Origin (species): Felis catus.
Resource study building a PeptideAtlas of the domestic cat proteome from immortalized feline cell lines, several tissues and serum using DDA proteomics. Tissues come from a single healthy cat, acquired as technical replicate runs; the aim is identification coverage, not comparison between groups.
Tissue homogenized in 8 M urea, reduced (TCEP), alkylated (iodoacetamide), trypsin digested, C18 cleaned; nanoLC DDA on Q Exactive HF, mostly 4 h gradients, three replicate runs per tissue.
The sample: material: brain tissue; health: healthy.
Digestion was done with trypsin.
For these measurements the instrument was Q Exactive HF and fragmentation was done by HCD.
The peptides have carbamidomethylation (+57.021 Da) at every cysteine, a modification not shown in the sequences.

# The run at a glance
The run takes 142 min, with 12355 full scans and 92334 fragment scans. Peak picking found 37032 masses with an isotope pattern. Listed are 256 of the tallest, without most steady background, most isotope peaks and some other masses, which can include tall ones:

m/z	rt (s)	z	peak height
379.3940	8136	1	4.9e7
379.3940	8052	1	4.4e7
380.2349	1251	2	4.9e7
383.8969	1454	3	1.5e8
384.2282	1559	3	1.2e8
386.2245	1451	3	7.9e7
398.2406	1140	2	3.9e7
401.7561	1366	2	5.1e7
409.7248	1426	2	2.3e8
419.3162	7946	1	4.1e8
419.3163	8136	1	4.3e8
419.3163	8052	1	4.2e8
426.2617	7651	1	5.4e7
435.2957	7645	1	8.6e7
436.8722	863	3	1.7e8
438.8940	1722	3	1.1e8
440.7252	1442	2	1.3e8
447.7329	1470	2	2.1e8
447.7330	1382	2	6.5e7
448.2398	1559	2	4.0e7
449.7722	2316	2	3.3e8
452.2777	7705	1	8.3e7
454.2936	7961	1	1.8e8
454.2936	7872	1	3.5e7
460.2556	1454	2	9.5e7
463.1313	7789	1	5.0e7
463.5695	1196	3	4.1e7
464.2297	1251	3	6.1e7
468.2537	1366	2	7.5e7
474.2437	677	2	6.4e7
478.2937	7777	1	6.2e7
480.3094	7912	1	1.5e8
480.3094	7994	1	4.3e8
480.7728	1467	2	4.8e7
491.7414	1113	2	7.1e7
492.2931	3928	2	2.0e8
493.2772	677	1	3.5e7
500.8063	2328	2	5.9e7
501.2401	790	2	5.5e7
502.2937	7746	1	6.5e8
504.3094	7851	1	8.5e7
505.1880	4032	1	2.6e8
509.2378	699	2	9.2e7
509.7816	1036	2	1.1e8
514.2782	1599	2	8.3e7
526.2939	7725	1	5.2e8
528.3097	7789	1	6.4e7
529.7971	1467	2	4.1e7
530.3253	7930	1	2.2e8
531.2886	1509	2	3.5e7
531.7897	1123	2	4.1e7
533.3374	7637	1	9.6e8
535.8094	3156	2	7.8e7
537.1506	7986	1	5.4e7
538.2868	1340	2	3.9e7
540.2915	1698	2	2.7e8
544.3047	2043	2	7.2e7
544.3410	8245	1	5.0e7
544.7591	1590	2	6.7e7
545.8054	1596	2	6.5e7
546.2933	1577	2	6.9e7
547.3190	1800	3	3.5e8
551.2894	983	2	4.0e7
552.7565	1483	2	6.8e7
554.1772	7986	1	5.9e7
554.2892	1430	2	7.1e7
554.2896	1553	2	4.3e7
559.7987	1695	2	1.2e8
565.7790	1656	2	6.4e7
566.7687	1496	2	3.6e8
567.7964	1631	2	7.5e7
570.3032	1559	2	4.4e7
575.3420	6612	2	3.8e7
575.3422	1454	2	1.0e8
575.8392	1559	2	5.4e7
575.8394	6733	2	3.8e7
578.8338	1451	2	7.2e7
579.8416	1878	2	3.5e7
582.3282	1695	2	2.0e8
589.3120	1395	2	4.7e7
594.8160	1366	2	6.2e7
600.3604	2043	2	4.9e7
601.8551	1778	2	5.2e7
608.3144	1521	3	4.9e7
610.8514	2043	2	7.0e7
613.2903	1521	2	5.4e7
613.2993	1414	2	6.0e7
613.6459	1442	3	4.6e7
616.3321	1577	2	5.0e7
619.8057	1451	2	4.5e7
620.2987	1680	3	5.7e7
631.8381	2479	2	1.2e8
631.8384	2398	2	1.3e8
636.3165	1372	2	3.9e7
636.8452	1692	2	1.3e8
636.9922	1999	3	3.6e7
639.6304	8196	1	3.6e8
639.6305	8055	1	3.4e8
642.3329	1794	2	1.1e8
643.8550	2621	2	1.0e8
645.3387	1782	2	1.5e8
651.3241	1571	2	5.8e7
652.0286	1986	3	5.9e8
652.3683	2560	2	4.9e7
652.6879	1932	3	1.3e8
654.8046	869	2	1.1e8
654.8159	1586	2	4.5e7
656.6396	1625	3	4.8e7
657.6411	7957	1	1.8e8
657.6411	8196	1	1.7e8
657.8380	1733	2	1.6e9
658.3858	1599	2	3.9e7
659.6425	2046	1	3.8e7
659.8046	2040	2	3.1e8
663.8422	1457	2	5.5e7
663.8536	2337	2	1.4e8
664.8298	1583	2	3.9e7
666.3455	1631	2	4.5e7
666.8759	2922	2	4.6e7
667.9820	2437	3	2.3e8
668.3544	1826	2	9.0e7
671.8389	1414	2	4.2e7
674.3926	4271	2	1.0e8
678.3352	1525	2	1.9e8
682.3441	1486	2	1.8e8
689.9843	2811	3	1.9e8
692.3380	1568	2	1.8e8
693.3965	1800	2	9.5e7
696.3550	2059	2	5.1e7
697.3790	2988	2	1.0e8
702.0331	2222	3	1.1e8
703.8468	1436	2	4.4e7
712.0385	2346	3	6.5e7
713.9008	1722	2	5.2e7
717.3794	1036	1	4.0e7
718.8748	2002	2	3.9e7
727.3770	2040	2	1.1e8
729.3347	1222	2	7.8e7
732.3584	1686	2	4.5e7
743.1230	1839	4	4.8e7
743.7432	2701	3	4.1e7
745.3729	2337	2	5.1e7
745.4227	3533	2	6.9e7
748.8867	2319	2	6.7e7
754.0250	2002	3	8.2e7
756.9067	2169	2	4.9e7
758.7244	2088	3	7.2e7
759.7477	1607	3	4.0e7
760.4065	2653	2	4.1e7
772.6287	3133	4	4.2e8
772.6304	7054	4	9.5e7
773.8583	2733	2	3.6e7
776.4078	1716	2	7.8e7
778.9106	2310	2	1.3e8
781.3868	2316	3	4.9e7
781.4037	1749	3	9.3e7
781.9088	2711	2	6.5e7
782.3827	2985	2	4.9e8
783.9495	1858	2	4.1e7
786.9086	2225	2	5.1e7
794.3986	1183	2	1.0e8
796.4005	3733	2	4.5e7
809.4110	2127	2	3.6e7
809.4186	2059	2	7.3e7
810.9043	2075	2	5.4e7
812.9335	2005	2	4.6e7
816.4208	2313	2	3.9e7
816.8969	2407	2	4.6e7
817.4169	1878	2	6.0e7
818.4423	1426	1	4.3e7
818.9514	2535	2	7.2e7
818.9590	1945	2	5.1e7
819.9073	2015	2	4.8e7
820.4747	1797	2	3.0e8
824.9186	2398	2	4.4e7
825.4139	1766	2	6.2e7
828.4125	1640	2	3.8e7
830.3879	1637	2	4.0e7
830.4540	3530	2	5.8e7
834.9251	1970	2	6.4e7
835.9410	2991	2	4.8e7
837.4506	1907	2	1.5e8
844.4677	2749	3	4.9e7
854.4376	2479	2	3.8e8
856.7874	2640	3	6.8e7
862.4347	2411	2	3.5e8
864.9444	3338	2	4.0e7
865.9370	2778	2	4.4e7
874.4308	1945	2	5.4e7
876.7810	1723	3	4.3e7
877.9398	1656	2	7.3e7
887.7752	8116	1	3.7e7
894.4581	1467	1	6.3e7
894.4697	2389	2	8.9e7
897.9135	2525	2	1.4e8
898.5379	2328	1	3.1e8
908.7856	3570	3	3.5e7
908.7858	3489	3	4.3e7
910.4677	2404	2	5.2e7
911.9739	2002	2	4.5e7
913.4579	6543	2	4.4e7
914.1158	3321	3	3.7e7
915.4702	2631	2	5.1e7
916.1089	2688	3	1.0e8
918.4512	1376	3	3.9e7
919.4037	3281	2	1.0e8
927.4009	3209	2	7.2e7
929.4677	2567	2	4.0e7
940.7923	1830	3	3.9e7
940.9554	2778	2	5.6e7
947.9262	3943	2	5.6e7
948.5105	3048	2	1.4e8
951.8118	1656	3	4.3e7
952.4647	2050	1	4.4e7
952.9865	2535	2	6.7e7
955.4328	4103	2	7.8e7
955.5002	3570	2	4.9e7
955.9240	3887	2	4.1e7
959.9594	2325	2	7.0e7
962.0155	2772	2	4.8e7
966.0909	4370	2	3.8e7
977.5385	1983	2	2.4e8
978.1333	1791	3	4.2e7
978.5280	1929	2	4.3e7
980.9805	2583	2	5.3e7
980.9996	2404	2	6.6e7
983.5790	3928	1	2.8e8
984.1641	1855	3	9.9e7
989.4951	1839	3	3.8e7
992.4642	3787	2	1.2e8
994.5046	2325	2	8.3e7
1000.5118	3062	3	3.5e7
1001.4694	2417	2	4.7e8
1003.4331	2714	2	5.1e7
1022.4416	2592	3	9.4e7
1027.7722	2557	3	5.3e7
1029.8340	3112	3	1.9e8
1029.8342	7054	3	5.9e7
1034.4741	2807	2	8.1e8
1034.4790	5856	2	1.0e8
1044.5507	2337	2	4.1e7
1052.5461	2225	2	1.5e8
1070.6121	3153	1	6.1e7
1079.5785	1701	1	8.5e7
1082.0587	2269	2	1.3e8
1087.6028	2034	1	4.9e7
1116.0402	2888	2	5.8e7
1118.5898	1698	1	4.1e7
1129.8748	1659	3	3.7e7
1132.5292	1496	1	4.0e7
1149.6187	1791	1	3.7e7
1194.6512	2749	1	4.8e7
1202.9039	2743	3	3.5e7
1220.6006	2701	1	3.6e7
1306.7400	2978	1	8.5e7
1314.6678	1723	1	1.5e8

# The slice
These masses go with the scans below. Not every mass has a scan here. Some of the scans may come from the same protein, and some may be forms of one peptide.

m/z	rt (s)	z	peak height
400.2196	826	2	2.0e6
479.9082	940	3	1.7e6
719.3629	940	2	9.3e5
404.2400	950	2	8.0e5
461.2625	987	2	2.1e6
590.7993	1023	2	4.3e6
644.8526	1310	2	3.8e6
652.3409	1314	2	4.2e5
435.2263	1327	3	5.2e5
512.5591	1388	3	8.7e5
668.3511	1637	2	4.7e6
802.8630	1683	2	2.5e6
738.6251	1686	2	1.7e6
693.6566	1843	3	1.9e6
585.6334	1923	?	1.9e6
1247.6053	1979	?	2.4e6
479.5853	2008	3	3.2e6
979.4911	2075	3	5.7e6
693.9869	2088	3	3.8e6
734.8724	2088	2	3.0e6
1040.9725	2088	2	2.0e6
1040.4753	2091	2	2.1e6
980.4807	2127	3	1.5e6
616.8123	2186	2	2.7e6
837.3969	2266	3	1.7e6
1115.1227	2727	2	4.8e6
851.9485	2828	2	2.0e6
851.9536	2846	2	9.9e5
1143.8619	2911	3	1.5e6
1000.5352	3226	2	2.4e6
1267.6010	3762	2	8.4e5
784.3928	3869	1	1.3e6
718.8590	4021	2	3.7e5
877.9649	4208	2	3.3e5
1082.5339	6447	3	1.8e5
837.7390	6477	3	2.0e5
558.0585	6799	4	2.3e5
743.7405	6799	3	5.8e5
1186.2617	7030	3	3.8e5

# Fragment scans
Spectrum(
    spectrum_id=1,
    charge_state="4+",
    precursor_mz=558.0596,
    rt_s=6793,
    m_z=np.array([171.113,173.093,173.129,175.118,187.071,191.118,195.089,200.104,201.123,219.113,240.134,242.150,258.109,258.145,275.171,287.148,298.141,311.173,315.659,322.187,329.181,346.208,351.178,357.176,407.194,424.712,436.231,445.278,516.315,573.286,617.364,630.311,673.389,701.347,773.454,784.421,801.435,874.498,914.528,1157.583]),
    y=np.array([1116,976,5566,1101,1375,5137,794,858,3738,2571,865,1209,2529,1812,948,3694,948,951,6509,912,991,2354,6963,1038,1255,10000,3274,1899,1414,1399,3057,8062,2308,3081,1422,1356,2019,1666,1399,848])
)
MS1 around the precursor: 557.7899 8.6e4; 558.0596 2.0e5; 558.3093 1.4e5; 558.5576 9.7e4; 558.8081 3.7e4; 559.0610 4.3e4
Ions assigned:
275.171  y2 +QK
346.208  y3 +A
445.278  y4 +V
516.315  y5 +A
617.364  y6 +T
773.454  y8 +GV
874.498  y9 +T
1157.583  b11
258.145  y2-NH3
329.181  y3-NH3
Peptide call: TKEQVTNVGEAVVTGVTAVAQK (good, 90%)
From: Alpha-synuclein (SNCA, A0ABI7Y1E3)

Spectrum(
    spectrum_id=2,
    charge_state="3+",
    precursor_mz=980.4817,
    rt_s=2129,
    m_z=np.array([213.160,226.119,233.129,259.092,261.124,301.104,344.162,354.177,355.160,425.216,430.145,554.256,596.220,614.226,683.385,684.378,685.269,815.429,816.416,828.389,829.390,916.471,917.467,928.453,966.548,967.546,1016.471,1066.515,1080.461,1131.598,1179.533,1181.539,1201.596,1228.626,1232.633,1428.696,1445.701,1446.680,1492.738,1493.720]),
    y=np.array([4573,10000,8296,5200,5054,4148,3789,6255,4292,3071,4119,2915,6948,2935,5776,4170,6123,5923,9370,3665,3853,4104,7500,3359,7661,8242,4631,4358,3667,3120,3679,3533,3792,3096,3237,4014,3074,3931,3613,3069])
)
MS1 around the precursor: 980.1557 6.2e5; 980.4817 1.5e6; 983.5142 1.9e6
Ions assigned:
816.416  y7
917.467  y8 +T
1131.598  y10 +TI
1232.633  y11 +T
1492.738  y13 +PY
213.160  b2 +IV
1445.701  b13
1428.696  b13-NH3
Peptide call: IVQTYHVNM(ox)AGTNPYTTITPQEIN(deam)SK selected as M+2 (tentative, 40%); else IVQTYHVNM(ox)AGTNPYTTITPQ(deam)EINSK selected as M+2 (speculative, 20%); else something unlisted (tentative, 40%)
From: Actinin alpha 1 (ACTN1, A0ABI8ADT8), if the peptide is right

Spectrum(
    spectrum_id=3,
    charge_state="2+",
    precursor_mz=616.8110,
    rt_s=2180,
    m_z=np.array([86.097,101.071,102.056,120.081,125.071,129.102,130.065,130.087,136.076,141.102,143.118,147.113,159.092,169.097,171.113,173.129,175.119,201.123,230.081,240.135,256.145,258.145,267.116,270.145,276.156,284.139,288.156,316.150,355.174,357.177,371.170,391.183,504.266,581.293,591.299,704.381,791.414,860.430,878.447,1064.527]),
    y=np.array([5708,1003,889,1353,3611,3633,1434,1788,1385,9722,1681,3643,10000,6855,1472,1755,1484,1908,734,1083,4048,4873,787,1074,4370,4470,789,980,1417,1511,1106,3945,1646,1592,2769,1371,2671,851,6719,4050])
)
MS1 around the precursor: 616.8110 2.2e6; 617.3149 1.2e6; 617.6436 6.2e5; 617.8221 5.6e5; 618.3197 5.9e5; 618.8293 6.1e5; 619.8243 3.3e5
Ions assigned:
147.113  y1 +K
276.156  y2 +E
391.183  y3 +D
504.266  y4 +I
591.299  y5 +S
704.381  y6 +L
791.414  y7 +S
878.447  y8 +S
1064.527  y9 +W
581.293  y10 2+ +P
169.097  b2 +AP
355.174  b3 +W
129.102  y1-H2O
130.087  y1-NH3
258.145  y2-H2O
860.430  y8-H2O
141.102  a2
173.129  internal SL-CO
201.123  internal SL
256.145  internal PW-CO
270.145  internal SSL-H2O
284.139  internal PW
288.156  internal SSL
316.150  internal SID
371.170  internal PWS
86.097  imm(L/I)
102.056  imm(E)
159.092  imm(W)
Peptide call: APWSSLSIDEK (firm, 99%)
From: Cytochrome c oxidase subunit 4 (COX4I1, A0ABI7WGZ5)

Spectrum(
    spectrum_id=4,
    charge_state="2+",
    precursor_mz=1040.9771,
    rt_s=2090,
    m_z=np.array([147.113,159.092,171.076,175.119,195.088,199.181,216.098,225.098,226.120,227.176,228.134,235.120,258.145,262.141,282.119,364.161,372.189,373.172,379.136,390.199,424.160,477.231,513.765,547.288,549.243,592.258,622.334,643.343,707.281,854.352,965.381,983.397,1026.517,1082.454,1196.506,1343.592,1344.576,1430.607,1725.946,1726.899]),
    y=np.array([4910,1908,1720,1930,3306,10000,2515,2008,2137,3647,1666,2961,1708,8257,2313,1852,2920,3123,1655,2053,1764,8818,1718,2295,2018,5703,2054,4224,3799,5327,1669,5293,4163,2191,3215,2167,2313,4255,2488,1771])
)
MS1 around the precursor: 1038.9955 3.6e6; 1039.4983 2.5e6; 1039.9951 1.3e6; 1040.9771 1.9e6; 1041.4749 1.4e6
Ions assigned:
147.113  y1 +K
262.141  y2 +D
390.199  y3 +Q
477.231  y4 +S
592.258  y5 +D
707.281  y6 +D
854.352  y7 +F
983.397  y8 +E
1196.506  y10 +NV
1430.607  y12 +SF
227.176  b2 +II
372.189  y3-H2O
373.172  y3-NH3
965.381  y8-H2O
199.181  a2
195.088  internal GH
216.098  internal SQ
225.098  internal HS
228.134  internal IN
282.119  internal GHS
424.160  internal NN(deam)GH
Peptide call: IINN(deam)GHSFNVEFDDSQDK selected as M+1 (tentative, 45%); else IINNGHSFNVEFDDSQDK selected as M+2 (tentative, 40%); else IIN(deam)NGHSFNVEFDDSQDK selected as M+1 (speculative, 5%)
From: Carbonic anhydrase (CA2, A0ABI7XXQ5)

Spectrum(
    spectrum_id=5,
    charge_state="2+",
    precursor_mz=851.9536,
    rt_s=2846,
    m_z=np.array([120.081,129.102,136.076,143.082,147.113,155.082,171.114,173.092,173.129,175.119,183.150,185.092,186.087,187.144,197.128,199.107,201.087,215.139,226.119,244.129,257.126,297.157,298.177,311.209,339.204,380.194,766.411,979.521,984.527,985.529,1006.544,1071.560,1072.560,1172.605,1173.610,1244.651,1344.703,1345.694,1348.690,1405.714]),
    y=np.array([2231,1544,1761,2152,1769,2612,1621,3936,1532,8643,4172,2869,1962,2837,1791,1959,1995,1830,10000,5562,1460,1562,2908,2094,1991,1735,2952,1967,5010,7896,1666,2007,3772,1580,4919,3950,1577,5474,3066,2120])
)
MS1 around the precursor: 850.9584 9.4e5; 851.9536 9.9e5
Ions assigned:
175.119  y1 +R
766.411  y6
979.521  y8 +NV
1348.690  y12
1405.714  y13 +G
185.092  b2 +(ac)-AA
298.177  b3 +L
339.204  internal ALGP
136.076  imm(Y)
Peptide call: (ac)-AALGPGSQNVTEYVVR (good, 90%)
From: Transcription initiation factor IIF subunit alpha (GTF2F1, A0ABI8ASG4)
Likely also present: AATITATSPGALWGLDR [z=2] - b2 143.082, b3 244.129, y9 984.527, y10 1071.560, y11 1172.605, y13 1344.703

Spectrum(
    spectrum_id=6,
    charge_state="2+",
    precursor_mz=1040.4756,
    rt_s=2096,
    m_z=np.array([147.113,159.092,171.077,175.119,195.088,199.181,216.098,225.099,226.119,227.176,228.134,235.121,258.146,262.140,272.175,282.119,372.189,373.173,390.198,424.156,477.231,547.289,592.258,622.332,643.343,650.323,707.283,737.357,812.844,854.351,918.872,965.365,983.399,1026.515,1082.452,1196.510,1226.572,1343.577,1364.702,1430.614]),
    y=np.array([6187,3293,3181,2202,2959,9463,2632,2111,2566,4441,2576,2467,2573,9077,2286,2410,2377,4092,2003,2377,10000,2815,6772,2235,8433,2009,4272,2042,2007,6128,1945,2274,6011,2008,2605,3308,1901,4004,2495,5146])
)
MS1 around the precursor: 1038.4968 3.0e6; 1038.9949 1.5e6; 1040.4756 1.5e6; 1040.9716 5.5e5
Ions assigned:
147.113  y1 +K
262.140  y2 +D
390.198  y3 +Q
477.231  y4 +S
592.258  y5 +D
707.283  y6 +D
854.351  y7 +F
983.399  y8 +E
1082.452  y9 +V
1196.510  y10 +N
1343.577  y11 +F
1430.614  y12 +S
812.844  y14 2+ +GH
227.176  b2 +II
650.323  b6
737.357  b7 +S
1226.572  b11
372.189  y3-H2O
373.173  y3-NH3
918.872  y16-NH3 2+
199.181  a2
622.332  a6
195.088  internal GH
216.098  internal SQ
225.099  internal HS
228.134  internal IN
282.119  internal GHS
424.156  internal NN(deam)GH
Peptide call: IINN(deam)GHSFNVEFDDSQDK (good, 90%); else IIN(deam)NGHSFNVEFDDSQDK (speculative, 5%)
From: Carbonic anhydrase (CA2, A0ABI7XXQ5)

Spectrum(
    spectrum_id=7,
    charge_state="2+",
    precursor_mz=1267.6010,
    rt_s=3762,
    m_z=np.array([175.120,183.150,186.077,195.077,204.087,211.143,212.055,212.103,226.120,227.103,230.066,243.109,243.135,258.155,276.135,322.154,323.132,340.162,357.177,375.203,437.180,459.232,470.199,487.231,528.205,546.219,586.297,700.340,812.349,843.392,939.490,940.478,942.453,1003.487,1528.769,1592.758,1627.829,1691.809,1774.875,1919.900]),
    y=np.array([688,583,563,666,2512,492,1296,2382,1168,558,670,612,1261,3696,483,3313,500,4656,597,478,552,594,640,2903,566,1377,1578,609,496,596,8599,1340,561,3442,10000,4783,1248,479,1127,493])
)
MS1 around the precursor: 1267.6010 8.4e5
Ions assigned:
175.120  y1 +R
322.154  y2 +M(ox)
437.180  y3 +D
1003.487  y8
1592.758  y13
1691.809  y14 +V
243.135  b2 +IE
357.177  b3 +N
843.392  b7
942.453  b8 +V
258.155  y2-CH4SO
939.490  y8-CH4SO
1528.769  y13-CH4SO
1627.829  y14-CH4SO
340.162  internal PNQ
375.203  internal QFV
487.231  internal PNQF
586.297  internal PNQFV
Peptide call: IENPNQFVPLYTDPQEVLDM(ox)R (good, 90%)
From: Class II aldolase/adducin N-terminal domain-containing protein (ADD2, A0ABI7XLT3)

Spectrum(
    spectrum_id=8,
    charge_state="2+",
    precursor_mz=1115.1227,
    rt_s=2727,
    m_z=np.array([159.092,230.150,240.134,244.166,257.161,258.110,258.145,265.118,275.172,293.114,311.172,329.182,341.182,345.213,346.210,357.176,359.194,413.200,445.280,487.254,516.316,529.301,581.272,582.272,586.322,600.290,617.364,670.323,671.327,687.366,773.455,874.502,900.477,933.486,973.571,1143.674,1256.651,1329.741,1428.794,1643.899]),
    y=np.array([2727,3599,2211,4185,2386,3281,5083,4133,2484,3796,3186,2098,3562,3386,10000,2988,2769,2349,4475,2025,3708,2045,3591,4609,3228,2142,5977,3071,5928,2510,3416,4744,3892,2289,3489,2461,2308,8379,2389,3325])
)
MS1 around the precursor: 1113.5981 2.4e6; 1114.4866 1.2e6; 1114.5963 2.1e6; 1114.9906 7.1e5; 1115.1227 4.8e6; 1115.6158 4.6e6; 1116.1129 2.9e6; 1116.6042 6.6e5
The same neutral mass as scan 1, at another charge, but 68 min earlier. Recurring here: that scan's y2, y3, y4, y5, y6, y8 and y9.
Ions assigned:
275.172  y2 +QK
346.210  y3 +A
445.280  y4 +V
516.316  y5 +A
617.364  y6 +T
773.455  y8 +GV
874.502  y9 +T
973.571  y10 +V
1143.674  y12 +AV
1329.741  y14 +GE
1643.899  y17 +TNV
230.150  b2 +TK
359.194  b3 +E
487.254  b4 +Q
586.322  b5 +V
687.366  b6 +T
900.477  b8 +NV
1256.651  b12
257.161  y2-H2O
258.145  y2-NH3
329.182  y3-NH3
341.182  b3-H2O
258.110  internal EQ
357.176  internal EQV
Peptide call: TKEQVTNVGEAVVTGVTAVAQK (firm, 99%)
From: Alpha-synuclein (SNCA, A0ABI7Y1E3)

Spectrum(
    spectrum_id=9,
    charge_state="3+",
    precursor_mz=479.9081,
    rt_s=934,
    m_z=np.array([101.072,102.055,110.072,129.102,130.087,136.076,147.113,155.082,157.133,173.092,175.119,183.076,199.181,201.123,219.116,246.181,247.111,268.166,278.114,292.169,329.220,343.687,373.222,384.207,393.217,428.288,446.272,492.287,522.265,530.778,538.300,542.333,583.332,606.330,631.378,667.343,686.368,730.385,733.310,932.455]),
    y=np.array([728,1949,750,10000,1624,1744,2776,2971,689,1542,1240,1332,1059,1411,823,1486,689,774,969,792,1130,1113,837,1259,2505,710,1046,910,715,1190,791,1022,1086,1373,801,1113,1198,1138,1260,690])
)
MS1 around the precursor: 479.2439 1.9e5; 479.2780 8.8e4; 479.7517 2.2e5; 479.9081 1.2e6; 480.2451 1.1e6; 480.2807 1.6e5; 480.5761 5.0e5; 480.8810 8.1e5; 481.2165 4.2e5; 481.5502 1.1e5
Ions assigned:
147.113  y1 +K
246.181  y2 +V
393.217  y3 +M(ox)
492.287  y4 +V
606.330  y5 +N
129.102  y1-H2O
130.087  y1-NH3
329.220  y3-CH4SO
428.288  y4-CH4SO
542.333  y5-CH4SO
932.455  y8-CH4SO
183.076  b2-H2O
538.300  b5-H2O
667.343  b6-H2O
102.055  a1
173.092  a2
Peptide call: EAIKNEM(ox)NVM(ox)VK (good, 90%)
From: Inositol-1-monophosphatase (IMPA1, A0ABI7W7E2)

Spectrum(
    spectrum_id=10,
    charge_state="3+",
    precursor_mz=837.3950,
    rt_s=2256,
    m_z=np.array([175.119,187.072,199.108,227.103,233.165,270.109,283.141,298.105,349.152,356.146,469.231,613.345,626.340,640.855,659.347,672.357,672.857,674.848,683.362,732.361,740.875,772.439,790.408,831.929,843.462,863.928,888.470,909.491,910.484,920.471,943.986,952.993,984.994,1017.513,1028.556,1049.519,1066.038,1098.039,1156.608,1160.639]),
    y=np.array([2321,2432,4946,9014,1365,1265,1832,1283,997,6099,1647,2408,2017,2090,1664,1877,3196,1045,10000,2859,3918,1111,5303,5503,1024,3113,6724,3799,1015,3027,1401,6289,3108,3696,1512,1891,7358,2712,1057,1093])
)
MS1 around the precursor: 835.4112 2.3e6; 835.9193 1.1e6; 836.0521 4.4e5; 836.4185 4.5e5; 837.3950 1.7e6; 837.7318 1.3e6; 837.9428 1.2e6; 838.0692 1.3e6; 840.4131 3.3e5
Ions assigned:
175.119  y1 +R
613.345  y5
909.491  y8 +PAQ
626.340  y10 2+ +WR
683.362  y11 2+ +N
740.875  y12 2+ +D
790.408  y13 2+ +V
863.928  y14 2+ +M(ox)
920.471  y15 2+ +L
984.994  y16 2+ +E
1049.519  y17 2+ +E
1098.039  y18 2+ +P
187.072  b2 +EG
674.848  y11-NH3 2+
732.361  y12-NH3 2+
831.929  y14-CH4SO 2+
888.470  y15-CH4SO 2+
952.993  y16-CH4SO 2+
1017.513  y17-CH4SO 2+
1066.038  y18-CH4SO 2+
298.105  b3-H2O
199.108  internal EP-CO
227.103  internal EP
356.146  internal EPE
469.231  internal PEEL
Peptide call: EGEPEELM(ox)VDNWRPAQPLNNR (firm, 99%)
From: Carbonic anhydrase (CA2, A0ABI7XXQ5)

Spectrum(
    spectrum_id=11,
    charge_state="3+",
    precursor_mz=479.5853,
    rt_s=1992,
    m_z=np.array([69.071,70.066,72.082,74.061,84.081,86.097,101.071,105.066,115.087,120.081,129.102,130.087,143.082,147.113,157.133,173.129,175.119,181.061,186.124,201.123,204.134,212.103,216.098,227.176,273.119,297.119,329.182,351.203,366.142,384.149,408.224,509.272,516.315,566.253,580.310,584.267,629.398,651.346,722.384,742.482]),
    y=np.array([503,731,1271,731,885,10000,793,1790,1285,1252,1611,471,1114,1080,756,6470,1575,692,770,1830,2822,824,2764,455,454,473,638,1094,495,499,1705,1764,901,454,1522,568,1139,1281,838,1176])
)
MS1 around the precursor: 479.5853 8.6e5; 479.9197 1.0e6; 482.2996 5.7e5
Ions assigned:
147.113  y1 +K
74.061  y1 2+
204.134  y2 +G
351.203  y3 +F
408.224  y4 +G
509.272  y5 +T
580.310  y6 +A
651.346  y7 +A
722.384  y8 +A
201.123  b2 +TV
129.102  y1-H2O
130.087  y1-NH3
186.124  y2-H2O
584.267  b7-H2O
173.129  a2
115.087  internal AA-CO
143.082  internal AA
216.098  internal AGS
273.119  internal GAGS
329.182  internal AGSI
72.082  imm(V)
84.081  imm(K-NH3)
86.097  imm(L/I)
120.081  imm(F)
Peptide call: TVEGAGSIAAATGFGK (firm, 99%)
From: Alpha-synuclein (SNCA, A0ABI7Y1E3)

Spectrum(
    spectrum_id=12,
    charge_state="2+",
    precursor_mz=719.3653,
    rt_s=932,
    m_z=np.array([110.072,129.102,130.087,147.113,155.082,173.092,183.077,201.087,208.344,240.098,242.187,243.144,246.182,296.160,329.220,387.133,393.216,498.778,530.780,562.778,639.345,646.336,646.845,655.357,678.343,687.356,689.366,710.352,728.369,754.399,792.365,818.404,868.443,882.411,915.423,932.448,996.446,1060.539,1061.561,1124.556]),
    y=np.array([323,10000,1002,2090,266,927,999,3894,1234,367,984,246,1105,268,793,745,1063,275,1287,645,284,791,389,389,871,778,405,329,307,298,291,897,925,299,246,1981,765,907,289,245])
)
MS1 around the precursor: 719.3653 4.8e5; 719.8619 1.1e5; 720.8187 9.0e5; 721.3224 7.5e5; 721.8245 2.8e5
Same neutral mass as scan 9, in a different charge state and at about the same time. Recurring here: that scan's y1, y2 and y3.
Ions assigned:
147.113  y1 +K
246.182  y2 +V
393.216  y3 +M(ox)
882.411  y7
996.446  y8 +N
1124.556  y9 +K
562.778  y9 2+
201.087  b2 +EA
129.102  y1-H2O
130.087  y1-NH3
329.220  y3-CH4SO
689.366  y6-CH4SO
818.404  y7-CH4SO
932.448  y8-CH4SO
530.780  y9-CH4SO 2+
646.336  y11-NH3 2+
183.077  b2-H2O
296.160  b3-H2O
173.092  a2
687.356  precursor-CH4SO 2+
710.352  precursor-H2O 2+
Peptide call: EAIKNEM(ox)NVM(ox)VK (firm, 99%)
From: Inositol-1-monophosphatase (IMPA1, A0ABI7W7E2)

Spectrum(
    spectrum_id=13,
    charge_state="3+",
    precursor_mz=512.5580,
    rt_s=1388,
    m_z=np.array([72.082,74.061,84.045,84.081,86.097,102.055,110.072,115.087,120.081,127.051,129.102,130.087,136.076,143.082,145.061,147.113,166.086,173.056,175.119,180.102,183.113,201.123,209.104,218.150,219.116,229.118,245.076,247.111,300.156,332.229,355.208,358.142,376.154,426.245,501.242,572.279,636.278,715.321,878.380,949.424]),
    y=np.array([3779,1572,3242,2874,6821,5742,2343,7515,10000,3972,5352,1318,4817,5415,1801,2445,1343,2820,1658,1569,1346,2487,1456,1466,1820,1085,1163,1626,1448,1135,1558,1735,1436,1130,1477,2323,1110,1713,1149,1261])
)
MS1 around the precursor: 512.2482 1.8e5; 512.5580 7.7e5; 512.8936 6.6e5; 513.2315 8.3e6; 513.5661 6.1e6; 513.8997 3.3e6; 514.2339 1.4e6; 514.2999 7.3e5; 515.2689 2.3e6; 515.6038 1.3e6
Ions assigned:
175.119  y1 +R
636.278  y5
501.242  y4-CH4SO
572.279  y5-CH4SO
84.045  imm(E-H2O)
84.081  imm(K-NH3)
102.055  imm(E)
120.081  imm(F)
Peptide call: M(ox)KFNESFAEM(ox)NR (tentative, 60%); else something unlisted (tentative, 40%)
From: Cytochrome c oxidase subunit 4 (COX4I1, A0ABI7WGZ5), if the peptide is right
Likely also present: AAADLM(ox)AYCEAHAK [z=3] - b2 143.082, y1 147.113, y2 218.150, y3 355.208, y4 426.245, y6 715.321, y7 878.380, y8 949.424

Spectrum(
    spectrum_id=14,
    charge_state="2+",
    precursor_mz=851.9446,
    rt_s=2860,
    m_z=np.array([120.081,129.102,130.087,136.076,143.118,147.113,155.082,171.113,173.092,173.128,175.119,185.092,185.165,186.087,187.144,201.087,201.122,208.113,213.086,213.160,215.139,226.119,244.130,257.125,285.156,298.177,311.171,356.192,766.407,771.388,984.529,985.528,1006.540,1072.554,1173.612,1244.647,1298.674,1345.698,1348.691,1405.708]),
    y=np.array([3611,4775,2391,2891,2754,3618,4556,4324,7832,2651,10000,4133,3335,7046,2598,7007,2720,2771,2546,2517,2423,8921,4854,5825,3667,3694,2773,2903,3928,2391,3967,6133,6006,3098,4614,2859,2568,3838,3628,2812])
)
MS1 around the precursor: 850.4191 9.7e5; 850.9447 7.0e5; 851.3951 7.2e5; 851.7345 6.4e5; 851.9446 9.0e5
Same precursor as scan 5 and at about the same time. The peaks in common include scan 5's b2, b3, y1, y6, y12 and y13.
Ions assigned:
175.119  y1 +R
766.407  y6
1348.691  y12
1405.708  y13 +G
185.092  b2 +(ac)-AA
298.177  b3 +L
136.076  imm(Y)
Peptide call: (ac)-AALGPGSQNVTEYVVR (good, 90%)
From: Transcription initiation factor IIF subunit alpha (GTF2F1, A0ABI8ASG4)

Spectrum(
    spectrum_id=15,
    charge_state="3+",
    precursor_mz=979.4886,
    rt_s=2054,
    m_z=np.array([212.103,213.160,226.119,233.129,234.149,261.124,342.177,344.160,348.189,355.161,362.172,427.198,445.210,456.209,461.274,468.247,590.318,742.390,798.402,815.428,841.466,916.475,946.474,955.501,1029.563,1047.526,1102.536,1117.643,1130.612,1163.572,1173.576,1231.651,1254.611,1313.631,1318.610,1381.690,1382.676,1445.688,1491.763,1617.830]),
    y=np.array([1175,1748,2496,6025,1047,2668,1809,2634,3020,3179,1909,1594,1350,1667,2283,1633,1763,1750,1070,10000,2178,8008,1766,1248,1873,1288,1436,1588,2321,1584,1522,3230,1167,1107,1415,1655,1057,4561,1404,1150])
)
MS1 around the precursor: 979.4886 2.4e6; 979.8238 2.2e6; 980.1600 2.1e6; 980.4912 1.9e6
Ions assigned:
234.149  y2 +SK
348.189  y3 +N
461.274  y4 +I
590.318  y5 +E
815.428  y7 +PQ
916.475  y8 +T
1029.563  y9 +I
1130.612  y10 +T
1231.651  y11 +T
1491.763  y13 +PY
213.160  b2 +IV
742.390  b6
841.466  b7 +V
955.501  b8 +N
1102.536  b9 +M(ox)
1173.576  b10 +A
1445.688  b13 +GTN
798.402  y7-NH3
1313.631  b12-H2O
1381.690  b13-CH4SO
212.103  internal NP
226.119  internal PQ
233.129  internal PY-CO
261.124  internal PY
344.160  internal AGTN
355.161  internal PQE
362.172  internal PYT
456.209  internal TPQE
468.247  internal PQEI
Peptide call: IVQTYHVNM(ox)AGTNPYTTITPQEINSK (firm, 99%)
From: Actinin alpha 1 (ACTN1, A0ABI8ADT8)

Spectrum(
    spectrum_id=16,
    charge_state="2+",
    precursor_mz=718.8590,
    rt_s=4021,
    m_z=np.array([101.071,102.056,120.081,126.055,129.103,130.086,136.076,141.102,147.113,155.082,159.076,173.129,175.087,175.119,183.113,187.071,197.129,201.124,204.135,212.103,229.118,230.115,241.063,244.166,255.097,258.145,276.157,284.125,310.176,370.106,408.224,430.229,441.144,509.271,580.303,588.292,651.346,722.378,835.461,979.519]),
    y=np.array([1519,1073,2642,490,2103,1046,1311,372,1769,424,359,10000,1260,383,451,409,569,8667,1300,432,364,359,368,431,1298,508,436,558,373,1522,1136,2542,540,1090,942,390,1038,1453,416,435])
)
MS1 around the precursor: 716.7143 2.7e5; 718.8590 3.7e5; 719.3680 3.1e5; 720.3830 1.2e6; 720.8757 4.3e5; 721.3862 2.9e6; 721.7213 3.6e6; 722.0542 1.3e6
Same neutral mass as scan 11, at another charge, but 34 min later. Recurring here: that scan's b2, y1, y2, y4, y5, y6, y7 and y8.
Ions assigned:
147.113  y1 +K
204.135  y2 +G
408.224  y4 +GF
509.271  y5 +T
580.303  y6 +A
651.346  y7 +A
722.378  y8 +A
835.461  y9 +I
979.519  y11 +GS
201.124  b2 +TV
129.103  y1-H2O
130.086  y1-NH3
183.113  b2-H2O
173.129  a2
159.076  internal TG
187.071  internal EG
212.103  internal ATG-H2O
229.118  internal VE
230.115  internal ATG
258.145  internal GSI
102.056  imm(E)
120.081  imm(F)
Peptide call: TVEGAGSIAAATGFGK (good, 90%)
From: Alpha-synuclein (SNCA, A0ABI7Y1E3)

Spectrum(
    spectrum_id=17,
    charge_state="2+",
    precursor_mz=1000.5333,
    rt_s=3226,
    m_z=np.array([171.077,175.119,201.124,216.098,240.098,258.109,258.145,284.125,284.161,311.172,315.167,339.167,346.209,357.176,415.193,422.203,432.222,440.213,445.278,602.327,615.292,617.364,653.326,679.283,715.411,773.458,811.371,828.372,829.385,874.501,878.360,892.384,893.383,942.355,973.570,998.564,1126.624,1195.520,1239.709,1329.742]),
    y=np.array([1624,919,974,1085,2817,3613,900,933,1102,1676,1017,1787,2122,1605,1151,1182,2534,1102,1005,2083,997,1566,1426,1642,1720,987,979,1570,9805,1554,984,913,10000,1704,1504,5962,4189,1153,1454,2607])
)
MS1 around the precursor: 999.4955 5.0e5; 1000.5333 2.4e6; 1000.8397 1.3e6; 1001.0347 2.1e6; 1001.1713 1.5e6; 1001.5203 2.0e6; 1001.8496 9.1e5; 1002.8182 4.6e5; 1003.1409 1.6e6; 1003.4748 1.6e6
Relative to scan 1, the neutral mass is about 229.16 Da lighter. Recurring here: that scan's y3, y4, y6, y8 and y9.
Ions assigned:
346.209  y3 +AQK
445.278  y4 +V
617.364  y6 +TA
773.458  y8 +GV
874.501  y9 +T
973.570  y10 +V
1329.742  y14
258.109  b2 +EQ
357.176  b3 +V
258.145  y2-NH3
240.098  b2-H2O
339.167  b3-H2O
440.213  b4-H2O
653.326  b6-H2O
315.167  internal VTN
Peptide call: EQVTNVGEAVVTGVTAVAQK (good, 90%)
From: Alpha-synuclein (SNCA, A0ABI7Y1E3)

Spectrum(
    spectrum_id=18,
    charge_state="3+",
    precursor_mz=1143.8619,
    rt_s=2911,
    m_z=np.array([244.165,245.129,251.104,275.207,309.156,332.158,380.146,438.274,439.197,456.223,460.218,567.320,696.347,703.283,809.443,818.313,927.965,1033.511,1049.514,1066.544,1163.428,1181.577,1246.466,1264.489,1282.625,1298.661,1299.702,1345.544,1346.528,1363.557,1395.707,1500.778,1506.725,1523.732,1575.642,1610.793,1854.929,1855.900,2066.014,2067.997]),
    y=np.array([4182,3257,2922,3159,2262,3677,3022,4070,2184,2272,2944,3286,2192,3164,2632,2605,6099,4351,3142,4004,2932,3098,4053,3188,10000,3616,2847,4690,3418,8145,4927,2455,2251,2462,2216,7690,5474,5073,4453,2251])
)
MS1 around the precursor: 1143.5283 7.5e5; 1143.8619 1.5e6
Ions assigned:
275.207  y2 +KK
438.274  y3 +Y
567.320  y4 +E
696.347  y5 +E
809.443  y6 +L
1066.544  y8 +QE
1181.577  y9 +D
1282.625  y10 +T
1395.707  y11 +L
1523.732  y12 +Q
1610.793  y13 +S
1854.929  y15 +PF
927.965  y15 2+
2066.014  y17 +PN
1033.511  y17 2+
703.283  b7
818.313  b8 +D
1163.428  b11 +SEE
1264.489  b12 +T
1363.557  b13 +V
1049.514  y8-NH3
1506.725  y12-NH3
1246.466  b12-H2O
1345.544  b13-H2O
1346.528  b13-NH3
245.129  internal PF
309.156  internal PNP
456.223  internal PNPF
460.218  internal PFSQ
Peptide call: GDADTKDDSEETVPNPFSQLTDQELEEYKK selected as M+1 (firm, 99%)
From: Class II aldolase/adducin N-terminal domain-containing protein (ADD2, A0ABI7XLT3)

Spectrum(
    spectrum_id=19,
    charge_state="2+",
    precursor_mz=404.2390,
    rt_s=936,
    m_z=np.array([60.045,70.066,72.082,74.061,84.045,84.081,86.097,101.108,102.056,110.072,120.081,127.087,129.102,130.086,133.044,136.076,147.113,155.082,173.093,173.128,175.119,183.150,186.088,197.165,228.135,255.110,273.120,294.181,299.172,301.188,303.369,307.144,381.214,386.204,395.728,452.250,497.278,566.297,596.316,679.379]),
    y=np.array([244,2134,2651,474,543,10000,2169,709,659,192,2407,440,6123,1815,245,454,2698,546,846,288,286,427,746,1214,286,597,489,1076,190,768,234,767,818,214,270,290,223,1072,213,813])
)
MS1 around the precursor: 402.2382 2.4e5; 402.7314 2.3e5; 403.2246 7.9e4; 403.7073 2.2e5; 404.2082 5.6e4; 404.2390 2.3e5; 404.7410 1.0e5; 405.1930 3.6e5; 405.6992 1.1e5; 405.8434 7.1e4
Ions assigned:
147.113  y1 +K
294.181  y2 +F
381.214  y3 +S
452.250  y4 +A
566.297  y5 +N
679.379  y6 +I
129.102  y1-H2O
130.086  y1-NH3
497.278  b5-NH3
101.108  a1
395.728  precursor-NH3 2+
255.110  internal NAS-H2O
273.120  internal NAS
299.172  internal INA
386.204  internal INAS
60.045  imm(S)
84.081  imm(K-NH3)
86.097  imm(L/I)
120.081  imm(F)
Peptide call: KINASFK (firm, 98%)
From: Carbonic anhydrase (CA2, A0ABI7XXQ5)

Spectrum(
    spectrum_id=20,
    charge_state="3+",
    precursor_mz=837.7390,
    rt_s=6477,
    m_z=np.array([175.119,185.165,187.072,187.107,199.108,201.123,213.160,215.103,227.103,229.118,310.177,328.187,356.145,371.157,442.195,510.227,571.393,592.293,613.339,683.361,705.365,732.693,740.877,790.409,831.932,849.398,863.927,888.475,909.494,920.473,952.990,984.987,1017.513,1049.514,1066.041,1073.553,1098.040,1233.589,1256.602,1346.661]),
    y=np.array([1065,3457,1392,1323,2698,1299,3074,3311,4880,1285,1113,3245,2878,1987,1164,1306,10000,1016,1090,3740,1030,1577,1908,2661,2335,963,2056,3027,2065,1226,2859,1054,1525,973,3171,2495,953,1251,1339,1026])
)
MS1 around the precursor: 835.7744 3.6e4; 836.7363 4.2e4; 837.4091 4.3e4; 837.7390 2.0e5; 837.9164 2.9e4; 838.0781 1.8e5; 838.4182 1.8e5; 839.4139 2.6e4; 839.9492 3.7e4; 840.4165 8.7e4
Ions assigned:
175.119  y1 +R
613.339  y5
909.494  y8 +PAQ
683.361  y11 2+ +NWR
740.877  y12 2+ +D
790.409  y13 2+ +V
863.927  y14 2+ +M(ox)
920.473  y15 2+ +L
984.987  y16 2+ +E
1049.514  y17 2+ +E
1098.040  y18 2+ +P
187.072  b2 +EG
831.932  y14-CH4SO 2+
888.475  y15-CH4SO 2+
952.990  y16-CH4SO 2+
1017.513  y17-CH4SO 2+
1066.041  y18-CH4SO 2+
356.145  internal EPE
Peptide call: EGEPEELM(ox)VDNWRPAQPLNNR selected as M+1 (firm, 99%)
From: Carbonic anhydrase (CA2, A0ABI7XXQ5)

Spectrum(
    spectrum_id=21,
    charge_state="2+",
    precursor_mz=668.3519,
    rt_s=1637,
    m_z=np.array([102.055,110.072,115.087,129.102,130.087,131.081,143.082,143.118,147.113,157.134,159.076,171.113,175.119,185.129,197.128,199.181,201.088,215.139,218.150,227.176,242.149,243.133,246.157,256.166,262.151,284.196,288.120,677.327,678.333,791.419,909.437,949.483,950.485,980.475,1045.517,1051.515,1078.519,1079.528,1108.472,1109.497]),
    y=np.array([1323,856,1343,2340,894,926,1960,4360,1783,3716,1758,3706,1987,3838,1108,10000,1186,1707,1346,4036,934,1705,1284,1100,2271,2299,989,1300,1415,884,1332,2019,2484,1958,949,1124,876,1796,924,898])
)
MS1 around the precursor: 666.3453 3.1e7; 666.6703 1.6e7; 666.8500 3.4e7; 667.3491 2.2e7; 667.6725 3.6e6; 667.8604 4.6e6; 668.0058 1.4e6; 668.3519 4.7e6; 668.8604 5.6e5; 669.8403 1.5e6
Ions assigned:
147.113  y1 +K
909.437  y8
980.475  y9 +A
227.176  b2 +LI
129.102  y1-H2O
130.087  y1-NH3
677.327  y6-H2O
1045.517  y10-CH4SO
199.181  a2
102.055  imm(E)
Peptide call: LIEAVDNM(ox)LSSK (good, 90%)
From: EH domain containing 4 (EHD4, A0ABI7XMM9)

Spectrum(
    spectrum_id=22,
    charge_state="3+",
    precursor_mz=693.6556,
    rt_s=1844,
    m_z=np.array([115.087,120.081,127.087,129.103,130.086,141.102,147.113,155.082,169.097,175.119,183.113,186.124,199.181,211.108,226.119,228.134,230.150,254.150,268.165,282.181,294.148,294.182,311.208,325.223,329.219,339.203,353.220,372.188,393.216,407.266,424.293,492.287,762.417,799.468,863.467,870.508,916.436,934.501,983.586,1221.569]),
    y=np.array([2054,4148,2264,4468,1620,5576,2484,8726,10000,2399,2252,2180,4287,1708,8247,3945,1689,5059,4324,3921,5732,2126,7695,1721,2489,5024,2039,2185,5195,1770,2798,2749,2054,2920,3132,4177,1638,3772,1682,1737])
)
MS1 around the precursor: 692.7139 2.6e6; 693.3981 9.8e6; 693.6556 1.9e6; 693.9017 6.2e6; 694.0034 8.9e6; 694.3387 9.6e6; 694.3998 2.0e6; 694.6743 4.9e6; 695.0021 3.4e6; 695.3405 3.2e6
Ions assigned:
147.113  y1 +K
129.103  y1-H2O
130.086  y1-NH3
372.188  y3-H2O
199.181  a2
120.081  imm(F)
Peptide call: IINNGHSFNVEFDDSQDK (tentative, 55%); else something unlisted (tentative, 45%)
From: Carbonic anhydrase (CA2, A0ABI7XXQ5), if the peptide is right
Likely also present: LGPALATGNVVVM(ox)K [z=2] - b3 268.165, y2 294.148, b4 339.203, y3 393.216, y4 492.287, y7 762.417, y8 863.467, y9 934.501

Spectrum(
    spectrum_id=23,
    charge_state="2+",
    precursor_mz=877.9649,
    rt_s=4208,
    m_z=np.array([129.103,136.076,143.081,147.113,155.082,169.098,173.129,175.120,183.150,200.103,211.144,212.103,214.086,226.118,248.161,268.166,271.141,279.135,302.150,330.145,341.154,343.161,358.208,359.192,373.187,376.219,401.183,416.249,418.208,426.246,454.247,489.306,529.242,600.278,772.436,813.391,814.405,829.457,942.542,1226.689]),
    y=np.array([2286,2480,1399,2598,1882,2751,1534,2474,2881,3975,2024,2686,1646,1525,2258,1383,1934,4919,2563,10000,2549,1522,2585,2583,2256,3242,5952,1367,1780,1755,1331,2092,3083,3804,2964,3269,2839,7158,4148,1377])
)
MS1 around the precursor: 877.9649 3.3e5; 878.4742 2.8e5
Ions assigned:
147.113  y1 +K
248.161  y2 +T
376.219  y3 +Q
489.306  y4 +I
772.436  y6 +PW
829.457  y7 +G
942.542  y8 +I
1226.689  y11 +ANV
330.145  b3 +(pyro)-QFA
401.183  b4 +A
529.242  b5 +Q
600.278  b6 +A
813.391  b8 +NV
129.103  y1-H2O
358.208  y3-H2O
359.192  y3-NH3
302.150  a3
373.187  a4
143.081  internal AA
155.082  internal GP
200.103  internal AQ
268.166  internal IGP
271.141  internal AAQ
418.208  internal FAAQ
454.247  internal IGPW
Peptide call: (pyro)-QFAAQANVIGPWIQTK (firm, 99%)
From: Actinin alpha 1 (ACTN1, A0ABI8ADT8)

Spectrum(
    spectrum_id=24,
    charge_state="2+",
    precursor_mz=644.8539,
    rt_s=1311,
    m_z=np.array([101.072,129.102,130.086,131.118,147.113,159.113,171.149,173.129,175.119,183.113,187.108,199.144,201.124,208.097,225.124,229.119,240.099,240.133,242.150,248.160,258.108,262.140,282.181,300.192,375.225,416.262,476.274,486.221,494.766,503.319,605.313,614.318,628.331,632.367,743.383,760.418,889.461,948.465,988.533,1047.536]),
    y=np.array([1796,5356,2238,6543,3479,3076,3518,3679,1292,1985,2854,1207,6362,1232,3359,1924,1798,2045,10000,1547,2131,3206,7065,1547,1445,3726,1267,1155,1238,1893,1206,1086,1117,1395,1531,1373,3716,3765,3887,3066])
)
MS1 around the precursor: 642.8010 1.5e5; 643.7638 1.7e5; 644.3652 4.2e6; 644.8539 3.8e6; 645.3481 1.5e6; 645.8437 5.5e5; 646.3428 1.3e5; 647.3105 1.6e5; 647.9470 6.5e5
Ions assigned:
147.113  y1 +K
248.160  y2 +T
476.274  y4 +DI
605.313  y5 +E
948.465  y8 +SQQ
1047.536  y9 +V
242.150  b2 +LQ
129.102  y1-H2O
130.086  y1-NH3
225.124  b2-NH3
486.221  internal QEDI
101.072  imm(Q)
Peptide call: LQVSQQEDITK (good, 90%)
From: Inositol-1-monophosphatase (IMPA1, A0ABI7W7E2)
Likely also present: LSVVEQEKIDK [z=2] - b2 201.124, y2 262.140, b3 300.192, y3 375.225, y4 503.319, y6 760.418, y7 889.461, y8 988.533

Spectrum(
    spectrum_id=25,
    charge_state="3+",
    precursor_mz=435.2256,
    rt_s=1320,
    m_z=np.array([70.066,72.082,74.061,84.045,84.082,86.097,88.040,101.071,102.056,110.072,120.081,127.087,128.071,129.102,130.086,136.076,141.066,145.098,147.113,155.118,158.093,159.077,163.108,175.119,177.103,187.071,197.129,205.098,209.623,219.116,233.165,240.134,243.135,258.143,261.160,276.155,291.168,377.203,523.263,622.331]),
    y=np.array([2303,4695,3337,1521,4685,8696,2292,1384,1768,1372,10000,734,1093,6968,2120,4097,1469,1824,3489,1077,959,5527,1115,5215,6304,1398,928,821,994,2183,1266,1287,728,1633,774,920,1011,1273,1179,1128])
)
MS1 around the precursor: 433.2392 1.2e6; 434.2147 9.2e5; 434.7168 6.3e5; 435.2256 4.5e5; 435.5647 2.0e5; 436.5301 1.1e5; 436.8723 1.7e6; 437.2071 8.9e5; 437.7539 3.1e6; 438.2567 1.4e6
Ions assigned:
147.113  y1 +K
74.061  y1 2+
276.155  y2 +E
377.203  y3 +T
187.071  b2 +DA
129.102  y1-H2O
130.086  y1-NH3
258.143  y2-H2O
88.040  a1
159.077  a2
84.045  imm(E-H2O)
84.082  imm(K-NH3)
86.097  imm(L/I)
101.071  imm(Q)
102.056  imm(E)
Peptide call: DAQEKLELTEK (good, 90%)
From: Tropomyosin 4 (TPM4, A0ABI7YWS0)

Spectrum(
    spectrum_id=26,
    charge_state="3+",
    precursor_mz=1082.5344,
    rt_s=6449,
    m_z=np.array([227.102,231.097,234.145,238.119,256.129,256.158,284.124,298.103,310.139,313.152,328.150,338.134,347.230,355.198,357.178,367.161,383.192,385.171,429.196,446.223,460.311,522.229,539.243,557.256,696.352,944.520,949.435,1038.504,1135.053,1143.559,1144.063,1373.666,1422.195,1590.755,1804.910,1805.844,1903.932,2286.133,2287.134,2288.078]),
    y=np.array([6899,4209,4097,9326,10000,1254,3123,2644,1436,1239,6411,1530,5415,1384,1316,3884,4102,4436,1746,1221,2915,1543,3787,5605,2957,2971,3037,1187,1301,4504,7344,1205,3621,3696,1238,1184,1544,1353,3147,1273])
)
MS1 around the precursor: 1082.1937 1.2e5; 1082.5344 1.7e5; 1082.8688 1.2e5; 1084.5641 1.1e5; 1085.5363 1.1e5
Ions assigned:
234.145  y2 +SK
347.230  y3 +L
460.311  y4 +I
1590.755  y14
1804.910  y16 +VN(deam)
1903.932  y17 +V
2286.133  y21
1143.559  y21 2+
1135.053  y21-NH3 2+
256.129  b3-H2O
385.171  b4-H2O
284.124  internal PEG
310.139  internal TEP-H2O
328.150  internal TEP
383.192  internal PEGV
429.196  internal TTEP
557.256  internal PETTQ
1144.063  y21 2+ M+1
2287.134  y21 M+1
Peptide call: ATTEPETTQPEGVVVN(deam)GKEEEQTAEEILSK selected as M+1 (tentative, 55%); else something unlisted (tentative, 45%)
From: Class II aldolase/adducin N-terminal domain-containing protein (ADD2, A0ABI7XLT3), if the peptide is right

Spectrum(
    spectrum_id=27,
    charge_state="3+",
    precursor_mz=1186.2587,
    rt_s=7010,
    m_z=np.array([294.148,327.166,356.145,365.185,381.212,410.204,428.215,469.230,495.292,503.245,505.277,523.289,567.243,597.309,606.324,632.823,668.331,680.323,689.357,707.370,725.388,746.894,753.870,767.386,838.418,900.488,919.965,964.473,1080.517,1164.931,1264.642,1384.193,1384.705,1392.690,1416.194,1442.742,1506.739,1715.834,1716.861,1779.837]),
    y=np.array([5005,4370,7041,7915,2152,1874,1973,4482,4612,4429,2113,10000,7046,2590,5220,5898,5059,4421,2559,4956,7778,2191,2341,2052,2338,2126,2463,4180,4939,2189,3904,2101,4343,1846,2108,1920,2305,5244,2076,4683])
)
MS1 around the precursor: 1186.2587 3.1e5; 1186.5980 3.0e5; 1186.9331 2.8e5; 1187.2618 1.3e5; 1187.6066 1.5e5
Ions assigned: none
Peptide call: unknown

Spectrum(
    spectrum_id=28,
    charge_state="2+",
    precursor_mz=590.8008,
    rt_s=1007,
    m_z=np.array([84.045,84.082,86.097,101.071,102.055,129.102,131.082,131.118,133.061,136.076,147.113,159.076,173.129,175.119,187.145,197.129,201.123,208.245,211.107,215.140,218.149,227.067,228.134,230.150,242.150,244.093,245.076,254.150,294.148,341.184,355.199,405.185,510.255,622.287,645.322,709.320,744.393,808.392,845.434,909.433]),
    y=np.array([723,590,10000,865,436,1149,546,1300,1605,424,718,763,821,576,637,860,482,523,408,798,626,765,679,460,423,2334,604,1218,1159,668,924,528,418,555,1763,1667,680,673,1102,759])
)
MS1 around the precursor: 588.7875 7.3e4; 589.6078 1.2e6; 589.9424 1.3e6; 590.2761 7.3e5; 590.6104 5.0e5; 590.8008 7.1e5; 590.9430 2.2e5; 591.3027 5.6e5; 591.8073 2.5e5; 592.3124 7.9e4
Ions assigned:
147.113  y1 +K
294.148  y2 +M(ox)
622.287  y5 +AQE
709.320  y6 +S
808.392  y7 +V
909.433  y8 +T
159.076  b2 +GT
129.102  y1-H2O
230.150  y2-CH4SO
405.185  y3-H2O
645.322  y6-CH4SO
744.393  y7-CH4SO
845.434  y8-CH4SO
254.150  b3-H2O
355.199  b4-H2O
131.082  a2
173.129  internal TV-CO
187.145  internal TI-CO
197.129  internal TI-H2O
201.123  internal TV
215.140  internal TI
84.045  imm(E-H2O)
84.082  imm(K-NH3)
86.097  imm(L/I)
101.071  imm(Q)
102.055  imm(E)
Peptide call: GTITVSAQEM(ox)K (firm, 99%)
From: C2 domain-containing protein (CPNE1, A0ABI7ZVQ2)

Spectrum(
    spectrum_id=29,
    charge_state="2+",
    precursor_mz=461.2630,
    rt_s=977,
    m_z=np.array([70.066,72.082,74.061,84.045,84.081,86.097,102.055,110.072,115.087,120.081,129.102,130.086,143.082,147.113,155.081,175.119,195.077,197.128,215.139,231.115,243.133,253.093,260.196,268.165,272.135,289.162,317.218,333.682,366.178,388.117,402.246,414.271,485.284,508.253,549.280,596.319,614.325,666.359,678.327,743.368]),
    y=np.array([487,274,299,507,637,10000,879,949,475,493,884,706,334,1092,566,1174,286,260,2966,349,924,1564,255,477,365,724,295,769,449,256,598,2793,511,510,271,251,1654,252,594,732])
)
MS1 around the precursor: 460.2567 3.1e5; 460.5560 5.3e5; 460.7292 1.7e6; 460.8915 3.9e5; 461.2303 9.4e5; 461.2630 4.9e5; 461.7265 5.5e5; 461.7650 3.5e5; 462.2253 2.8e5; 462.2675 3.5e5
Ions assigned:
147.113  y1 +K
260.196  y2 +L
317.218  y3 +G
414.271  y4 +P
666.359  y6 +HD
333.682  y6 2+
143.082  b2 +AA
508.253  b5 +IHD
129.102  y1-H2O
130.086  y1-NH3
115.087  a2
155.081  internal PG
253.093  internal HD
268.165  internal PGL
366.178  internal IHD
70.066  imm(P)
84.081  imm(K-NH3)
86.097  imm(L/I)
110.072  imm(H)
Peptide call: AAIHDPGLK (firm, 99%)
From: Carbonic anhydrase (CA2, A0ABI7XXQ5)

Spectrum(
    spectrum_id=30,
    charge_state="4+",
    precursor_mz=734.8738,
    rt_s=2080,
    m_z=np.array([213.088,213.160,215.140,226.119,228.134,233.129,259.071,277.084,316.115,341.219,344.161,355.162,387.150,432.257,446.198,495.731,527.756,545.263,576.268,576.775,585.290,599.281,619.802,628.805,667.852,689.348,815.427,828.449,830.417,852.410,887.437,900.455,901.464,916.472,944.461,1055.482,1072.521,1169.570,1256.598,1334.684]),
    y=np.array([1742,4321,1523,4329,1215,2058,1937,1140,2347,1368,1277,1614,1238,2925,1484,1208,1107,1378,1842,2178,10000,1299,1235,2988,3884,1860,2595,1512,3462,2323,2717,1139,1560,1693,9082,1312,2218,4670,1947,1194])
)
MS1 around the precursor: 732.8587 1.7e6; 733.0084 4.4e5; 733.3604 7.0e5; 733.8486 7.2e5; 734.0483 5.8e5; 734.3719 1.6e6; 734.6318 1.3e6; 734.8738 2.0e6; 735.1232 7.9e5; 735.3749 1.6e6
Same neutral mass as scan 15, at another charge and at about the same time. The peaks in common include that scan's b2, y7 and y8.
Ions assigned:
815.427  y7
916.472  y8 +T
213.160  b2 +IV
341.219  b3 +Q
689.348  y12-NH3 2+
Peptide call: IVQTYHVNM(ox)AGTNPYTTITPQEINSK (tentative, 60%); else something unlisted (tentative, 40%)
From: Actinin alpha 1 (ACTN1, A0ABI8ADT8), if the peptide is right
Likely also present: VLSPQGGPWDSVAR [z=2] - y4 432.257, y7 830.417, y8 887.437, y9 944.461, y10 1072.521, y11 1169.570, y12 1256.598

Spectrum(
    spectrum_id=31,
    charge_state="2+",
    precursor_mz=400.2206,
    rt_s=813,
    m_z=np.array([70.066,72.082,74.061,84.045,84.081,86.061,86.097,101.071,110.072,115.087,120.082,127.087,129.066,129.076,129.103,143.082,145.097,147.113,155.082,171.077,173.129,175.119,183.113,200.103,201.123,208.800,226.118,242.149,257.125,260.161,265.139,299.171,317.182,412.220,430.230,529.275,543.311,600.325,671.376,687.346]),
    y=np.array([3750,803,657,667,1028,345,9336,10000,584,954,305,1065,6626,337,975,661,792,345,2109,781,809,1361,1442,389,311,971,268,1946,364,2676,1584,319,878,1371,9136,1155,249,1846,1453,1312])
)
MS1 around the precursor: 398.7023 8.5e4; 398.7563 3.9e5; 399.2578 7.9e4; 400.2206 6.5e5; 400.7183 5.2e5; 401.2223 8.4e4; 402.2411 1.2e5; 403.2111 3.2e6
Ions assigned:
147.113  y1 +K
430.230  y4 +PEG
543.311  y5 +I
600.325  y6 +G
671.376  y7 +A
200.103  b2 +QA
257.125  b3 +G
129.103  y1-H2O
412.220  y4-H2O
101.071  a1
129.066  internal AG
242.149  internal AGI
70.066  imm(P)
84.045  imm(E-H2O)
84.081  imm(K-NH3)
86.097  imm(L/I)
Peptide call: QAGIPEGK (firm, 99%)
From: Major facilitator superfamily (MFS) profile domain-containing protein (SLC2A11, A0ABI8A7Y6)

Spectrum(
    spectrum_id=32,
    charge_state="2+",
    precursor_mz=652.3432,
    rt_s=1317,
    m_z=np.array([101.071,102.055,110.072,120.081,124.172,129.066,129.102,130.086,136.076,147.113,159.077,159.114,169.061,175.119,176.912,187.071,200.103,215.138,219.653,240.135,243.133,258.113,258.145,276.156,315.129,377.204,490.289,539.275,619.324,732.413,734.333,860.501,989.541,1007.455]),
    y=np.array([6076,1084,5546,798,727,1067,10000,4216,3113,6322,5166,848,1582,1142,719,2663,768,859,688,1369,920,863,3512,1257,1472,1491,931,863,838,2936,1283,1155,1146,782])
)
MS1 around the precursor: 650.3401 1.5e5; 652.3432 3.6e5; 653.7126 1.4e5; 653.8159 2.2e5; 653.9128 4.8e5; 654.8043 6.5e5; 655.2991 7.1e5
The same neutral mass as scan 25, at another charge and at about the same time. Recurring here: that scan's b2, y1, y2 and y3.
Ions assigned:
147.113  y1 +K
276.156  y2 +E
377.204  y3 +T
490.289  y4 +L
619.324  y5 +E
732.413  y6 +L
860.501  y7 +K
989.541  y8 +E
187.071  b2 +DA
315.129  b3 +Q
129.102  y1-H2O
130.086  y1-NH3
258.145  y2-H2O
169.061  b2-H2O
159.077  a2
200.103  internal AQ
215.138  internal LT
243.133  internal LE
101.071  imm(Q)
102.055  imm(E)
Peptide call: DAQEKLELTEK (firm, 99%)
From: Tropomyosin 4 (TPM4, A0ABI7YWS0)

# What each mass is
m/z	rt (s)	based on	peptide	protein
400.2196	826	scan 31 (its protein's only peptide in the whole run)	QAGIPEGK	SLC2A11 (rests on one peptide)
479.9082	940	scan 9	EAIKNEM(ox)NVM(ox)VK	IMPA1
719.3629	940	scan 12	EAIKNEM(ox)NVM(ox)VK	IMPA1
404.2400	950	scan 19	KINASFK	CA2
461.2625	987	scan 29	AAIHDPGLK	CA2
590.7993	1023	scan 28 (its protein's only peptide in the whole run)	GTITVSAQEM(ox)K	CPNE1 (rests on one peptide)
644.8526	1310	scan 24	LQVSQQEDITK	IMPA1
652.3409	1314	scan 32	DAQEKLELTEK	TPM4
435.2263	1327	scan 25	DAQEKLELTEK	TPM4
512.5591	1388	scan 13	M(ox)KFNESFAEM(ox)NR (uncertain)	COX4I1, if the peptide is right
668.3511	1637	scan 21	LIEAVDNM(ox)LSSK	EHD4
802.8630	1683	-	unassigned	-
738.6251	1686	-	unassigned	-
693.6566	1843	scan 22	IINNGHSFNVEFDDSQDK (uncertain)	CA2, if the peptide is right
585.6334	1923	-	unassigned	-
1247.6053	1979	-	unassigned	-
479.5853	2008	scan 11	TVEGAGSIAAATGFGK	SNCA
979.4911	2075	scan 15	IVQTYHVNM(ox)AGTNPYTTITPQEINSK	ACTN1
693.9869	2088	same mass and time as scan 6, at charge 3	IINN(deam)GHSFNVEFDDSQDK (site uncertain)	CA2
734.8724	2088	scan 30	IVQTYHVNM(ox)AGTNPYTTITPQEINSK (uncertain)	ACTN1, if the peptide is right
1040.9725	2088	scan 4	IINN(deam)GHSFNVEFDDSQDK selected as M+1 (uncertain)	CA2
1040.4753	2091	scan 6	IINN(deam)GHSFNVEFDDSQDK (site uncertain)	CA2
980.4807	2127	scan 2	IVQTYHVNM(ox)AGTNPYTTITPQEIN(deam)SK selected as M+2 (only a guess)	ACTN1, if the peptide is right
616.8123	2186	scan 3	APWSSLSIDEK	COX4I1
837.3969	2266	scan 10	EGEPEELM(ox)VDNWRPAQPLNNR	CA2
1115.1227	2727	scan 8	TKEQVTNVGEAVVTGVTAVAQK	SNCA
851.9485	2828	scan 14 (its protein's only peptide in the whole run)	(ac)-AALGPGSQNVTEYVVR	GTF2F1 (rests on one peptide)
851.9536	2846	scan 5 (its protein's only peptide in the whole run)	(ac)-AALGPGSQNVTEYVVR	GTF2F1 (rests on one peptide)
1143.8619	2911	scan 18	GDADTKDDSEETVPNPFSQLTDQELEEYKK selected as M+1	ADD2
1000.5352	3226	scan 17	EQVTNVGEAVVTGVTAVAQK	SNCA
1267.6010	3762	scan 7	IENPNQFVPLYTDPQEVLDM(ox)R	ADD2
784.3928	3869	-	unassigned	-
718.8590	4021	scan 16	TVEGAGSIAAATGFGK	SNCA
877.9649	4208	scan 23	(pyro)-QFAAQANVIGPWIQTK	ACTN1
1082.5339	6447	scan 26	ATTEPETTQPEGVVVN(deam)GKEEEQTAEEILSK selected as M+1 (uncertain)	ADD2, if the peptide is right
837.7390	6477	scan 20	EGEPEELM(ox)VDNWRPAQPLNNR selected as M+1	CA2
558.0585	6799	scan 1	TKEQVTNVGEAVVTGVTAVAQK	SNCA
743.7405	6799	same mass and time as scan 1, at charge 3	TKEQVTNVGEAVVTGVTAVAQK	SNCA
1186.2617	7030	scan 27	unassigned	-

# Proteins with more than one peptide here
- Scans 1, 8, 11, 16 and 17: 3 peptides of Alpha-synuclein (SNCA, A0ABI7Y1E3). These scans cover residues 59-96 of its 169 residues.
- Scans 4, 6, 10, 19, 20 and 29: 4 peptides of Carbonic anhydrase (CA2, A0ABI7XXQ5). These scans cover residues 40-48, 62-79 and 236-263 of its 263 residues. Scan 22 may belong here too.
- Scans 7 and 18: 2 peptides of Class II aldolase/adducin N-terminal domain-containing protein (ADD2, A0ABI7XLT3). These scans cover residues 482-502 and 544-573 of its 726 residues. Scan 26 may belong here too.
- Scans 9, 12 and 24: 2 peptides of Inositol-1-monophosphatase (IMPA1, A0ABI7W7E2). These scans cover residues 65-76 and 186-196 of its 317 residues.
- Scans 15 and 23: 2 peptides of Actinin alpha 1 (ACTN1, A0ABI8ADT8). These scans cover residues 587-612 and 643-658 of its 923 residues. Scans 2 and 30 may belong here too.